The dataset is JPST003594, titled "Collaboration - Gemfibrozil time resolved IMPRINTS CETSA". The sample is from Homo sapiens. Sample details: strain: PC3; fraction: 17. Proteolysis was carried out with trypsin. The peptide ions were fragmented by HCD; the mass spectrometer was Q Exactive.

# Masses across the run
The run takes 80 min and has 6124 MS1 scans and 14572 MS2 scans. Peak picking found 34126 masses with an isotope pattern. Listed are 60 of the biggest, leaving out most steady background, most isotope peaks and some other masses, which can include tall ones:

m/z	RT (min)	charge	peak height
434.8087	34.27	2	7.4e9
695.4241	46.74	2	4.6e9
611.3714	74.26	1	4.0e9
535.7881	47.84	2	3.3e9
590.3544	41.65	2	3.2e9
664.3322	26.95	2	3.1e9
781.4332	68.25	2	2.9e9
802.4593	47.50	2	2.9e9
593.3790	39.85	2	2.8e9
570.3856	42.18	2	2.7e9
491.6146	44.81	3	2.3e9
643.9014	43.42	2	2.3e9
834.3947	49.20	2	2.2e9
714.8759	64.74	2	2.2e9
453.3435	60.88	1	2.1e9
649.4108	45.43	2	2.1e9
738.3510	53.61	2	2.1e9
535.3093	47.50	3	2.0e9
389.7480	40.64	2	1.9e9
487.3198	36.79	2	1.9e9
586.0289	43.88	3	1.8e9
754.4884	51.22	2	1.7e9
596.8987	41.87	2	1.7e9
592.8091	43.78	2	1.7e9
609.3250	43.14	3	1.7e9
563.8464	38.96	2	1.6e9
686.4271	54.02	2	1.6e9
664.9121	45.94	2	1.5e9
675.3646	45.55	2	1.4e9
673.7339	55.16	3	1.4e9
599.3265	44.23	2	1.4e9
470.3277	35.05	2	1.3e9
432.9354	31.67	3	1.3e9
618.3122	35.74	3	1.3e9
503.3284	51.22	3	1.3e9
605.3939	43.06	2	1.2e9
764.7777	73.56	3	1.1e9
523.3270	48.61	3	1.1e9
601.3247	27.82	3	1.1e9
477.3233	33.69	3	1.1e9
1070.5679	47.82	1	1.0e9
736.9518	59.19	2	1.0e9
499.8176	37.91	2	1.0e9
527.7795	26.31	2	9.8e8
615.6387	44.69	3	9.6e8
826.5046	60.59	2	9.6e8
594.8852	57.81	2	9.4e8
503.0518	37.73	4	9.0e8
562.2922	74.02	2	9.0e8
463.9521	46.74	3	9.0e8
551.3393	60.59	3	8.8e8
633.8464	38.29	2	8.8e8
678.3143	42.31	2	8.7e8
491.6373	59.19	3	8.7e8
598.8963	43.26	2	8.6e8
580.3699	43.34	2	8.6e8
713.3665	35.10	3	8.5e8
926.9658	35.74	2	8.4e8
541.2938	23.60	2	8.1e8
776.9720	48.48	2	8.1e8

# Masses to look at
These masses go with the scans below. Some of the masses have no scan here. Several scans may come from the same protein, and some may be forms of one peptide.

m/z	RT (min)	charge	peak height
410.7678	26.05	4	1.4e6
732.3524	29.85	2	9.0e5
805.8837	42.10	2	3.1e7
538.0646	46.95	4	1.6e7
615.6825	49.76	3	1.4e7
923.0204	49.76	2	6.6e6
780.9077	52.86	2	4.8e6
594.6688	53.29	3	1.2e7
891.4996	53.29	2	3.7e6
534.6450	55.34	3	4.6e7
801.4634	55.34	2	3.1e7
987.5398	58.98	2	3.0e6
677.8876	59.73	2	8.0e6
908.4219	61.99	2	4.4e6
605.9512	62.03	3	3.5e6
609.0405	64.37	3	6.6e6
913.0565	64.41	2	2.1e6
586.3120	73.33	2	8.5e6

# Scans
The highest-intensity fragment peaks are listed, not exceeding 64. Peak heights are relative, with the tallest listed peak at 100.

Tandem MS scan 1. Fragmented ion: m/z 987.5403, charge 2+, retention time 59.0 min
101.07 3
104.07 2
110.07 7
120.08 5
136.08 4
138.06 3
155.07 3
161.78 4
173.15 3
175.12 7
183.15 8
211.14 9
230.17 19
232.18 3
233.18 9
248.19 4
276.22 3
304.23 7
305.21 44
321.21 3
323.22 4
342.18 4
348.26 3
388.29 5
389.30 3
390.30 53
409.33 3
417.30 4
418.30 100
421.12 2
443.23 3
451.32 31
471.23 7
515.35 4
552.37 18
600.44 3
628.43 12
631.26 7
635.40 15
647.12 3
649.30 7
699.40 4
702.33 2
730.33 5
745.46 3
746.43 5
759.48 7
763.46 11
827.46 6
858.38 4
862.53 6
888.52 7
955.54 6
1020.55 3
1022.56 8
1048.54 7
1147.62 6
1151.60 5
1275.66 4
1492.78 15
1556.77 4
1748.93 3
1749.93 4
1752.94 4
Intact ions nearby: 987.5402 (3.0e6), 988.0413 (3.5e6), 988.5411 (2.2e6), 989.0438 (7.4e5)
Labelled peaks: y_1 +K(+304.21) at 451.32 | y_2 +T at 552.37 | y_3 +M(+15.99) at 699.40 | y_4 +Q at 827.46 | y_10 at 1556.77 | b_1 +(+304.21)-L at 418.30 | b_2 +P at 515.35 | b_3 +L at 628.43 | b_4 +M at 759.48 | b_5 +E at 888.52 | b_6 +C(+57.02) at 1048.54 | b_7 +V at 1147.62 | b_8 +Q at 1275.66 | y_3-CH4SO at 635.40 | y_4-CH4SO at 763.46 | y_5-CH4SO at 862.53 | y_6-CH4SO at 1022.56 | y_7-CH4SO at 1151.60 | y_10-CH4SO at 1492.78 | a_1 at 390.30 | a_3 at 600.44 | a_6 at 1020.55 | precursor-CH4SO++ at 955.54 | internal PL-CO at 183.15 | internal PL at 211.14 | internal PLM at 342.18 | internal MEC(+57.02) at 421.12 | internal PLME at 471.23 | internal PLMEC(+57.02) at 631.26 | internal PLMEC(+57.02)V at 730.33 | Q immonium at 101.07 | cleaved tag at 305.21
Candidate peptides:
- (+304.21)-LPLMEC(+57.02)VQM(+15.99)TK(+304.21) (99%)

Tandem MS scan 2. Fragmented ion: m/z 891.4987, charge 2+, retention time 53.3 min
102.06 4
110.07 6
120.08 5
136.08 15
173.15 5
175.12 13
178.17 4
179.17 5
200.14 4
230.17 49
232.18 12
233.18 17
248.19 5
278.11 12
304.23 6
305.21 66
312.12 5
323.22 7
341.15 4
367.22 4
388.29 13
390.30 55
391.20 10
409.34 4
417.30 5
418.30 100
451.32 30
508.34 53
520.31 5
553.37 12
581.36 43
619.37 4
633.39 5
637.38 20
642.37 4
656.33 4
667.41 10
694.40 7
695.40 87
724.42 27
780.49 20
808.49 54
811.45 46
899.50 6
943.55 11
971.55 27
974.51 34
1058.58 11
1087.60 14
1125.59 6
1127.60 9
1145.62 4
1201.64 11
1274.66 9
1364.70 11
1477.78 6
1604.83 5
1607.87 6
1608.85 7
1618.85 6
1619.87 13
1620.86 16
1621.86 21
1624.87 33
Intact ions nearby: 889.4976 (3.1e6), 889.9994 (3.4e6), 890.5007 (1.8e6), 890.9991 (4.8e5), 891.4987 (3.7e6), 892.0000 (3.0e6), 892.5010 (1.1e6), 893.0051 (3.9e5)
Labelled peaks: y_1 +K(+304.21) at 451.32 | y_2 +G at 508.34 | y_3 +E at 637.38 | y_4 +S at 724.42 | y_5 +S at 811.45 | y_6 +Y at 974.51 | y_7 +L at 1087.60 | y_8 +N at 1201.64 | y_9 +Y at 1364.70 | b_1 +(+304.21)-L at 418.30 | b_2 +Y at 581.36 | b_3 +N at 695.40 | b_4 +L at 808.49 | b_5 +Y at 971.55 | b_6 +S at 1058.58 | b_7 +S at 1145.62 | b_8 +E at 1274.66 | y_3-H2O at 619.37 | b_7-H2O at 1127.60 | a_1 at 390.30 | a_2 at 553.37 | a_3 at 667.41 | a_4 at 780.49 | a_5 at 943.55 | internal YN at 278.11 | internal YNL at 391.20 | E immonium at 102.06 | Y immonium at 136.08 | cleaved tag at 305.21
Candidate peptides:
- (+304.21)-LYNLYSSEGK(+304.21) (99%)

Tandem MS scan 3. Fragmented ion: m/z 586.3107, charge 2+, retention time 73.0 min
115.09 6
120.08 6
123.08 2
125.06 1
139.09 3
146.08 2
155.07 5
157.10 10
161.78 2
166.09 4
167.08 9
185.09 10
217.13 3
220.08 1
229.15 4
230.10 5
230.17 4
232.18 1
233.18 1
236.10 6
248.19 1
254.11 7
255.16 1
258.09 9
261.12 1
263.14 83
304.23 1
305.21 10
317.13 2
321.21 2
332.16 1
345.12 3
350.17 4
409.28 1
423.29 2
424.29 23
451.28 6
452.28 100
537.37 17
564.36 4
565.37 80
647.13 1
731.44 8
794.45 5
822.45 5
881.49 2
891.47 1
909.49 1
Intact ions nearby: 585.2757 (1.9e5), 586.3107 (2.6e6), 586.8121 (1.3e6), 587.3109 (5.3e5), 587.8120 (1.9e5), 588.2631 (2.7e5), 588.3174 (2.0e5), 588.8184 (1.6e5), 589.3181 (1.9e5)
Labelled peaks: y_1 +F at 166.09 | y_2 +P at 263.14 | y_3 +S at 350.17 | b_1 +(+304.21)-F at 452.28 | b_2 +I at 565.37 | b_4 +PC(+57.02) at 822.45 | b_5 +S at 909.49 | y_3-H2O at 332.16 | b_5-H2O at 891.47 | a_1 at 424.29 | a_2 at 537.37 | a_4 at 794.45 | a_5 at 881.49 | internal SP-CO at 157.10 | internal SP-H2O at 167.08 | internal SP at 185.09 | internal PC(+57.02)-CO at 230.10 | internal PC(+57.02) at 258.09 | internal PC(+57.02)S at 345.12 | F immonium at 120.08 | cleaved tag at 305.21
Candidate peptides:
- (+304.21)-FIPC(+57.02)SPF (95%)

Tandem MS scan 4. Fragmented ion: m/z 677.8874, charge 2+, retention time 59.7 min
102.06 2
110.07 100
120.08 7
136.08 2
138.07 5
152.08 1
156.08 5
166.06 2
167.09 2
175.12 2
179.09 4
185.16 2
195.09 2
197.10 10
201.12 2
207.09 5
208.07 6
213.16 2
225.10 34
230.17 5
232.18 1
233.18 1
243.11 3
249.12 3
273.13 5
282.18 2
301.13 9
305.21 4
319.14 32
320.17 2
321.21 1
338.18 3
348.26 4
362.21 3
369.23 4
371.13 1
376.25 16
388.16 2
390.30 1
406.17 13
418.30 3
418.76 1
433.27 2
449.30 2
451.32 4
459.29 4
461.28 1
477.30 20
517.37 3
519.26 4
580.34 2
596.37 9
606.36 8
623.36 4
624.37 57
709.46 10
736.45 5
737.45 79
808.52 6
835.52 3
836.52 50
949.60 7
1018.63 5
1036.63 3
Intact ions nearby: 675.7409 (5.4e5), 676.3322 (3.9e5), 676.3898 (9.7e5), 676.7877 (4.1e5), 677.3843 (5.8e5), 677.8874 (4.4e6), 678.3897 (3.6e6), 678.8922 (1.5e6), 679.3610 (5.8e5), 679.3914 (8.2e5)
Labelled peaks: y_2 +HY at 319.14 | y_3 +S at 406.17 | y_4 +I at 519.26 | b_1 +(+304.21)-A at 376.25 | b_2 +T at 477.30 | b_3 +F at 624.37 | b_4 +L at 737.45 | b_5 +V at 836.52 | b_6 +I at 949.60 | b_7 +S at 1036.63 | y_2-H2O at 301.13 | y_3-H2O at 388.16 | b_2-H2O at 459.29 | b_3-H2O at 606.36 | b_7-H2O at 1018.63 | a_1 at 348.26 | a_2 at 449.30 | a_3 at 596.37 | a_4 at 709.46 | a_5 at 808.52 | internal LV-CO at 185.16 | internal SH-CO at 197.10 | internal IS at 201.12 | internal SH-H2O at 207.09 | internal LV at 213.16 | internal SH at 225.10 | internal TF at 249.12 | internal ISH-H2O at 320.17 | internal ISH at 338.18 | internal TFL at 362.21 | internal TFLV at 461.28 | H immonium at 110.07 | F immonium at 120.08 | Y immonium at 136.08 | cleaved tag at 305.21
Candidate peptides:
- (+304.21)-ATFLVISHY (99%)

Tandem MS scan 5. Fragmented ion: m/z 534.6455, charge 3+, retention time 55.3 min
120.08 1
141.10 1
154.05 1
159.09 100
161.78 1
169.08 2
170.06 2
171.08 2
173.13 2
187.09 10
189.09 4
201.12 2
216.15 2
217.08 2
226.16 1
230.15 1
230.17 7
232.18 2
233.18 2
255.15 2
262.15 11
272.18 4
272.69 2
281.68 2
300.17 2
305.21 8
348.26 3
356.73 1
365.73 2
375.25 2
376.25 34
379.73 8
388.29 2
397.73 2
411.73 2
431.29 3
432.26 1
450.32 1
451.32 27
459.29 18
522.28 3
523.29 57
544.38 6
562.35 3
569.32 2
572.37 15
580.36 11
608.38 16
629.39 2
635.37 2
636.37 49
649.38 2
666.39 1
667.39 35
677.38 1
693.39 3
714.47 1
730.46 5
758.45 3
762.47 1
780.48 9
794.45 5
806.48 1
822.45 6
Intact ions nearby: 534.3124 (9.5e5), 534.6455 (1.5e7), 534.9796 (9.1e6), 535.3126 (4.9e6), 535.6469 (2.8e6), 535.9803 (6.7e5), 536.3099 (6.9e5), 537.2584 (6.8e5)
Labelled peaks: y_1 +K(+304.21) at 451.32 | y_1++ at 226.16 | y_2 +E at 580.36 | y_3 +S at 667.39 | y_4 +L at 780.48 | b_1 +(+304.21)-A at 376.25 | b_2 +M(+15.99) at 523.29 | b_3 +L at 636.37 | b_4 +W at 822.45 | y_2-H2O at 562.35 | y_2-H2O++ at 281.68 | y_3-H2O at 649.38 | y_4-H2O at 762.47 | b_2-CH4SO at 459.29 | b_3-CH4SO at 572.37 | b_4-CH4SO at 758.45 | a_1 at 348.26 | a_3 at 608.38 | a_4 at 794.45 | internal LS-CO at 173.13 | internal SE-CO at 189.09 | internal LS at 201.12 | internal SE at 217.08 | internal LW-CO at 272.18 | internal LW at 300.17 | W immonium at 159.09 | cleaved tag at 305.21
Candidate peptides:
- (+304.21)-AM(+15.99)LWLSEK(+304.21) (99%)

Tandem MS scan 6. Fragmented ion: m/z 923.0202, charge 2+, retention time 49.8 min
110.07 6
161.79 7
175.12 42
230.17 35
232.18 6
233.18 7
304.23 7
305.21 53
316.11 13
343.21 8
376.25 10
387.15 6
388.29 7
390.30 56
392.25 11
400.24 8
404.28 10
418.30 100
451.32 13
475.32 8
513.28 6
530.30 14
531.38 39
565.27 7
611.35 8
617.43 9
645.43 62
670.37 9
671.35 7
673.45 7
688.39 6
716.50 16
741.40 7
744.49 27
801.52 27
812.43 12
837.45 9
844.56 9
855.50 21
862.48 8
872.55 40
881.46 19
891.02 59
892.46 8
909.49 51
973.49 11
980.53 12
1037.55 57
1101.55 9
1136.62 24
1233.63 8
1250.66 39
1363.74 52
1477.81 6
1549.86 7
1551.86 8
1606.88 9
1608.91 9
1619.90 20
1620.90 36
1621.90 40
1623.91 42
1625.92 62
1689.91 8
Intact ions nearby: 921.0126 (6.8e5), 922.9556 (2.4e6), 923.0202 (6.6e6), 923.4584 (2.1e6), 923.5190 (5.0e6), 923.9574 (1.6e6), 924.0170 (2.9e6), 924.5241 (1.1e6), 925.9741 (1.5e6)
Labelled peaks: y_1 +R at 175.12 | y_5 at 530.30 | y_10 at 973.49 | y_12 +GA at 1101.55 | b_1 +(+304.21)-I at 418.30 | b_2 +L at 531.38 | b_3 +N at 645.43 | b_4 +V at 744.49 | b_5 +G at 801.52 | b_6 +A at 872.55 | y_5-NH3 at 513.28 | y_7-CH4SO at 670.37 | y_8-CH4SO at 741.40 | y_10-CH4SO at 909.49 | y_11-CH4SO at 980.53 | y_12-CH4SO at 1037.55 | y_13-CH4SO at 1136.62 | y_14-CH4SO at 1250.66 | y_15-CH4SO at 1363.74 | a_1 at 390.30 | a_3 at 617.43 | a_4 at 716.50 | a_6 at 844.56 | precursor-CH4SO++ at 891.02 | cleaved tag at 305.21
Candidate peptides:
- (+304.21)-ILNVGAPAAGM(+15.99)NAAVR (98%)

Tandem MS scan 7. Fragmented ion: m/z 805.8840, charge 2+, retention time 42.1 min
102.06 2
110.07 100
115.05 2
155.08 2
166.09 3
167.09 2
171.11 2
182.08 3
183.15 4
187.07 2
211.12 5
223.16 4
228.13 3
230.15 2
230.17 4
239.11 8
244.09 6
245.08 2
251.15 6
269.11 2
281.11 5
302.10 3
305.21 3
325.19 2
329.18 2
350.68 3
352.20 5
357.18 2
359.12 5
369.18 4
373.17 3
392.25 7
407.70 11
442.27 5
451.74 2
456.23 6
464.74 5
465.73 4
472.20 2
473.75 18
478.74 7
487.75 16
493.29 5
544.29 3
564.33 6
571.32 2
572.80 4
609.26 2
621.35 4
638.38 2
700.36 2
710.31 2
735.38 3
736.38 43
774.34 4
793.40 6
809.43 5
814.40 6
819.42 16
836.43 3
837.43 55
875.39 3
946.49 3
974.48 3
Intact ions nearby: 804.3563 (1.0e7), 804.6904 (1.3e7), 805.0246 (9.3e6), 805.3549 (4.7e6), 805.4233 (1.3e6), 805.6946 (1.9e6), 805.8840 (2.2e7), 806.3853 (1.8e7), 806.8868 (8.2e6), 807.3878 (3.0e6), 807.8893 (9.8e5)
Labelled peaks: y_1 +F at 166.09 | y_2 +D at 281.11 | y_7 at 774.34 | y_8 +T at 875.39 | b_1 +(+304.21)-S at 392.25 | b_2 +T at 493.29 | b_3 +A at 564.33 | b_4 +G at 621.35 | b_5 +D at 736.38 | b_6 +T at 837.43 | b_7 +H at 974.48 | b_7++ at 487.75 | b_8++ +L at 544.29 | b_9++ +G at 572.80 | b_6-H2O at 819.42 | b_7-H2O++ at 478.74 | a_6 at 809.43 | a_7 at 946.49 | internal GG at 115.05 | internal LG at 171.11 | internal GE at 187.07 | internal TH-CO at 211.12 | internal HL-CO at 223.16 | internal LGG at 228.13 | internal TH at 239.11 | internal AGD at 244.09 | internal ED at 245.08 | internal HL at 251.15 | internal GED at 302.10 | internal THL at 352.20 | internal LGGE at 357.18 | internal GGED at 359.12 | E immonium at 102.06 | H immonium at 110.07 | cleaved tag at 305.21
Candidate peptides:
- (+304.21)-STAGDTHLGGEDF (99%)

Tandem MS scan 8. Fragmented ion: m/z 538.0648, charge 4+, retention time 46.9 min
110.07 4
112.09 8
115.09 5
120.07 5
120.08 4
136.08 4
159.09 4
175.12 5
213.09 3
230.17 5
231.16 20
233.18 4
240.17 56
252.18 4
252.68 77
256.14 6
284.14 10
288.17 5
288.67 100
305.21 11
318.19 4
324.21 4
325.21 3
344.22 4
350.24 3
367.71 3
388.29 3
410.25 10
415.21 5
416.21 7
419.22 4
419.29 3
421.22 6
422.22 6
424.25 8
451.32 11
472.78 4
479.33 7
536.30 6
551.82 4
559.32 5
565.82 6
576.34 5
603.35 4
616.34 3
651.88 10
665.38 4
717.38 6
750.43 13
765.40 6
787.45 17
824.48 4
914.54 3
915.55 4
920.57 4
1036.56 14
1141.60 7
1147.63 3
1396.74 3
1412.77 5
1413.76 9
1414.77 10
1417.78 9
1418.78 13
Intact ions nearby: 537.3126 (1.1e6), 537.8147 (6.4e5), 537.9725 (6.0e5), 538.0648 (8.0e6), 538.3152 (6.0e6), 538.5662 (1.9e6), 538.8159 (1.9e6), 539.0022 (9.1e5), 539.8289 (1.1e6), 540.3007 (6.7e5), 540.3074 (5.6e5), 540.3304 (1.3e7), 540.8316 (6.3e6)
Labelled peaks: y_1 +K(+304.21) at 451.32 | y_4 +PDS at 750.43 | y_7++ +WLR at 603.35 | y_8++ +P at 651.88 | y_11++ +GTL at 787.45 | b_1++ +(+304.21)-R at 231.16 | b_2 +N(+0.98) at 576.34 | b_2++ at 288.67 | b_4++ +GT at 367.71 | b_5++ +L at 424.25 | b_6++ +P at 472.78 | b_7++ +W at 565.82 | y_3-H2O++ at 318.19 | b_2-NH3 at 559.32 | b_3-NH3 at 616.34 | b_4-NH3 at 717.38 | internal PWLRPD at 765.40 | R-NH3 immonium at 112.09 | W immonium at 159.09 | cleaved tag at 305.21
Candidate peptides:
- (+304.21)-RN(+0.98)GTLPWLRPDSK(+304.21) (99%)

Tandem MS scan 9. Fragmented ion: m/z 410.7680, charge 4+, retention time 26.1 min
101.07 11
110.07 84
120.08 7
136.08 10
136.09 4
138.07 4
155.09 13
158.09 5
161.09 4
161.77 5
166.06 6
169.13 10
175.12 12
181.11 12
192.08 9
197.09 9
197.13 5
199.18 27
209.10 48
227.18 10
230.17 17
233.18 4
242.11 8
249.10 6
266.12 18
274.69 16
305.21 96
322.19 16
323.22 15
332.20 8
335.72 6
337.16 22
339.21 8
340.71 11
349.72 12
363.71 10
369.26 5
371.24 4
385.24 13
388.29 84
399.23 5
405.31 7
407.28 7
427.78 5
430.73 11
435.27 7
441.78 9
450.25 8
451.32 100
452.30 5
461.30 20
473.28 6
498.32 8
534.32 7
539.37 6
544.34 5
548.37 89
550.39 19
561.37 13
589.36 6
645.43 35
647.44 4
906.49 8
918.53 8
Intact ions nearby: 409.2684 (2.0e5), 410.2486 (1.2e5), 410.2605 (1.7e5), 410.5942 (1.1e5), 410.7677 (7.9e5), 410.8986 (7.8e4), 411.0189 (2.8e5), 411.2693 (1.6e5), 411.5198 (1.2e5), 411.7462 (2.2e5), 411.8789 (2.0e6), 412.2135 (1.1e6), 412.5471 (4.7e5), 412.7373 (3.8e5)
Labelled peaks: y_1 +K(+304.21) at 451.32 | y_2 +P at 548.37 | y_2++ at 274.69 | y_3 +P at 645.43 | y_3++ at 323.22 | y_4++ +K(+304.21) at 539.37 | b_2 +LL at 227.18 | b_4 +AH at 435.27 | b_6++ +QK(+304.21) at 498.32 | a_2 at 199.18 | a_4 at 407.28 | internal LAH at 322.19 | internal AHQ at 337.16 | internal LAHQ at 450.25 | Q immonium at 101.07 | H immonium at 110.07 | cleaved tag at 305.21
Candidate peptides:
- LLAHQK(+304.21)PPK(+304.21) (99%)

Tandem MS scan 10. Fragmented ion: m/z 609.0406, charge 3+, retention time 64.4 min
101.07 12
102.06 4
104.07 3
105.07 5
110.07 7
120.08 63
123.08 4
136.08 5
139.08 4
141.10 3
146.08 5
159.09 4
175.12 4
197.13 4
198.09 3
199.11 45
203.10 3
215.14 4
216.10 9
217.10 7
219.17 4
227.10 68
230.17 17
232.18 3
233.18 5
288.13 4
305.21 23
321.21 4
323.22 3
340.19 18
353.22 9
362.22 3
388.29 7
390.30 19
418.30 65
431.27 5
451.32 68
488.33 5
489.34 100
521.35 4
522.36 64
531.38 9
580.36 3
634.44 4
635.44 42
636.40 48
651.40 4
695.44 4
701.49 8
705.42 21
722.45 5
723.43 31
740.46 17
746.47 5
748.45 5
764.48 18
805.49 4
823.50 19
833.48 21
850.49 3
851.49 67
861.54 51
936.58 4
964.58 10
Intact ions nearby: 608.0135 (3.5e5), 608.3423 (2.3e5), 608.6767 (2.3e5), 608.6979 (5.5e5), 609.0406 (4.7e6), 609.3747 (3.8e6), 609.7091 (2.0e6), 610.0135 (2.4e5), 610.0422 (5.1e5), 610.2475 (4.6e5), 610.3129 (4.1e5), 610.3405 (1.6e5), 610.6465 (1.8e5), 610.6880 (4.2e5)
Labelled peaks: y_1 +K(+304.21) at 451.32 | y_2 +A at 522.36 | y_3 +L at 635.44 | y_4 +E at 764.48 | y_5 +P at 861.54 | y_5++ at 431.27 | b_1 +(+304.21)-I at 418.30 | b_2 +A at 489.34 | b_3 +F at 636.40 | b_4 +S at 723.43 | b_5 +Q at 851.49 | b_6 +I at 964.58 | y_4-H2O at 746.47 | b_4-H2O at 705.42 | b_5-H2O at 833.48 | a_1 at 390.30 | a_4 at 695.44 | a_5 at 823.50 | a_6 at 936.58 | internal SQ-H2O at 198.09 | internal PE-CO at 199.11 | internal SQ at 216.10 | internal PE at 227.10 | internal IPE at 340.19 | Q immonium at 101.07 | E immonium at 102.06 | F immonium at 120.08 | cleaved tag at 305.21
Candidate peptides:
- (+304.21)-IAFSQIPELAK(+304.21) (99%)

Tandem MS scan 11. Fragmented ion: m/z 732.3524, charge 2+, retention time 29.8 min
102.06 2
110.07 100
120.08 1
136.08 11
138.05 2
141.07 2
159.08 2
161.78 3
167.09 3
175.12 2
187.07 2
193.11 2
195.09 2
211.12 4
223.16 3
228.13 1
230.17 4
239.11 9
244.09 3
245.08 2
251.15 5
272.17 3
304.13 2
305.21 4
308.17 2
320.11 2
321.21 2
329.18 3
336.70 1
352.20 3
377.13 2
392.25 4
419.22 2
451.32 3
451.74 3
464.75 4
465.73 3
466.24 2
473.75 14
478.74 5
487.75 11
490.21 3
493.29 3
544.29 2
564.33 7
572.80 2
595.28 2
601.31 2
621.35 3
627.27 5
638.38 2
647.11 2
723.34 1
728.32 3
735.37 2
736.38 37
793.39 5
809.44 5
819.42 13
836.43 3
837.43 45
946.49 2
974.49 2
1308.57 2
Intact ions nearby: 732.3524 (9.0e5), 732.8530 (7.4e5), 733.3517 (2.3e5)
Against scan 7, this peptide measures about 147.06 Da lighter. The peaks in common include scan 7's b_3, b_4, b_5, b_6, b_7, b_7++, b_8++ and b_9++. Shifted by that mass: that scan's y_7 to 627.27 (y_6 here), y_8 to 728.32 (y_7 here).
Labelled peaks: y_3 +GED at 320.11 | y_4 +G at 377.13 | y_5 +L at 490.21 | y_6 +H at 627.27 | y_7 +T at 728.32 | b_1 +(+304.21)-S at 392.25 | b_2 +T at 493.29 | b_3 +A at 564.33 | b_4 +G at 621.35 | b_5 +D at 736.38 | b_6 +T at 837.43 | b_7 +H at 974.49 | b_7++ at 487.75 | b_8++ +L at 544.29 | b_9++ +G at 572.80 | b_10++ +G at 601.31 | y_2-H2O at 245.08 | b_6-H2O at 819.42 | b_7-H2O++ at 478.74 | a_6 at 809.44 | a_7 at 946.49 | precursor-H2O++ at 723.34 | internal GE-CO at 159.08 | internal GE at 187.07 | internal TH-CO at 211.12 | internal HL-CO at 223.16 | internal LGG at 228.13 | internal TH at 239.11 | internal AGD at 244.09 | internal HL at 251.15 | internal HLG at 308.17 | internal THL at 352.20 | E immonium at 102.06 | H immonium at 110.07 | cleaved tag at 305.21
Candidate peptides:
- (+304.21)-STAGDTHLGGED (99%)

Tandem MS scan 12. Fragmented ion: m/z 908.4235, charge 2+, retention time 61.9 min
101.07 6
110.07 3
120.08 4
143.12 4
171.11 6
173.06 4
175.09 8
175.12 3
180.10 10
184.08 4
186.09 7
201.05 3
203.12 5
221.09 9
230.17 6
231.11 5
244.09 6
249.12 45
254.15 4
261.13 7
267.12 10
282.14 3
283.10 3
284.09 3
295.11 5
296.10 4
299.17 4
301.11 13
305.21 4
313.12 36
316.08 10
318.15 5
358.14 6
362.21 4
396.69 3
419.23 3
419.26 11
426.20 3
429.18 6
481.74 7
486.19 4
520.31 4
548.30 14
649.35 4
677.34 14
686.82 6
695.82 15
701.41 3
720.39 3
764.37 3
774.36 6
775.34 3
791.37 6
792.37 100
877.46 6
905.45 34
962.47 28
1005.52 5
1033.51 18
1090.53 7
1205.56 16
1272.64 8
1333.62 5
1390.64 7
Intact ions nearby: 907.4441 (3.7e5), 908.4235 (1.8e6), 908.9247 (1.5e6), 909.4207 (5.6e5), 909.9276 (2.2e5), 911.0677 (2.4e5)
Labelled peaks: y_2 +M(+15.99)F at 313.12 | y_3 +L at 426.20 | b_1 +(+304.21)-N at 419.26 | b_2 +E at 548.30 | b_3 +E at 677.34 | b_4 +D at 792.37 | b_5 +I at 905.45 | b_6 +G at 962.47 | b_7 +A at 1033.51 | b_8 +G at 1090.53 | b_9 +D at 1205.56 | b_10 +Q at 1333.62 | b_11 +G at 1390.64 | y_2-CH4SO at 249.12 | y_2-H2O at 295.11 | y_3-CH4SO at 362.21 | y_4-CH4SO at 419.23 | b_4-H2O at 774.36 | b_4-NH3 at 775.34 | a_2 at 520.31 | a_3 at 649.35 | a_4 at 764.37 | a_5 at 877.46 | a_7 at 1005.52 | internal IG-CO at 143.12 | internal IG at 171.11 | internal GD at 173.06 | internal QG at 186.09 | internal DQ at 244.09 | internal LM(+15.99) at 261.13 | internal QGL at 299.17 | internal GDQ at 301.11 | internal GLM(+15.99) at 318.15 | internal GDQG at 358.14 | Q immonium at 101.07 | F immonium at 120.08 | cleaved tag at 305.21
Candidate peptides:
- (+304.21)-NEEDIGAGDQGLM(+15.99)F (99%)

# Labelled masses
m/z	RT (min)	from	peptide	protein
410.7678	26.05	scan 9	LLAHQK(+304.21)PPK(+304.21)	PFKL
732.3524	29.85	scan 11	(+304.21)-STAGDTHLGGED	HSPA8 (or a close relative)
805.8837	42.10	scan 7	(+304.21)-STAGDTHLGGEDF	HSPA8 (or a close relative)
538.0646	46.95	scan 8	(+304.21)-RN(+0.98)GTLPWLRPDSK(+304.21)	MAT2A
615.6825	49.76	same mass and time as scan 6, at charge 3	(+304.21)-ILNVGAPAAGM(+15.99)NAAVR	PFKL
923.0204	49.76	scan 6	(+304.21)-ILNVGAPAAGM(+15.99)NAAVR	PFKL
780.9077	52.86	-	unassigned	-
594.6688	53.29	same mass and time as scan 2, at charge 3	(+304.21)-LYNLYSSEGK(+304.21)	PFKL
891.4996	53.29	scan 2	(+304.21)-LYNLYSSEGK(+304.21)	PFKL
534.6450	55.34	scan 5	(+304.21)-AM(+15.99)LWLSEK(+304.21)	PFKL
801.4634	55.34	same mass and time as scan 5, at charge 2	(+304.21)-AM(+15.99)LWLSEK(+304.21)	PFKL
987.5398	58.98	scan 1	(+304.21)-LPLMEC(+57.02)VQM(+15.99)TK(+304.21)	PFKL
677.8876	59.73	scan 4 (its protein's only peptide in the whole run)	(+304.21)-ATFLVISHY	RRAGA (or a close relative) (rests on one peptide)
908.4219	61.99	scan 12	(+304.21)-NEEDIGAGDQGLM(+15.99)F	MAT2A
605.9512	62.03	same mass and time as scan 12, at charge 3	(+304.21)-NEEDIGAGDQGLM(+15.99)F	MAT2A
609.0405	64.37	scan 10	(+304.21)-IAFSQIPELAK(+304.21)	LIPA
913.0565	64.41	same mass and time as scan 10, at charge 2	(+304.21)-IAFSQIPELAK(+304.21)	LIPA
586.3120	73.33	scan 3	(+304.21)-FIPC(+57.02)SPF	DPYSL3

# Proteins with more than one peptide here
- Scans 1, 2, 5, 6 and 9: 5 peptides of ATP-dependent 6-phosphofructokinase, liver type (PFKL, P17858). These scans cover residues 346-356, 387-395, 404-419, 639-648 and 682-689 of its 780 residues.
- Scans 7 and 11: 2 peptides of Heat shock cognate 71 kDa protein (HSPA8, P11142). These scans cover residues 221-233 of its 646 residues. Each could also come from a close relative.
- Scans 8 and 12: 2 peptides of S-adenosylmethionine synthase isoform type-2 (MAT2A, P31153). These scans cover residues 126-139 and 169-181 of its 395 residues.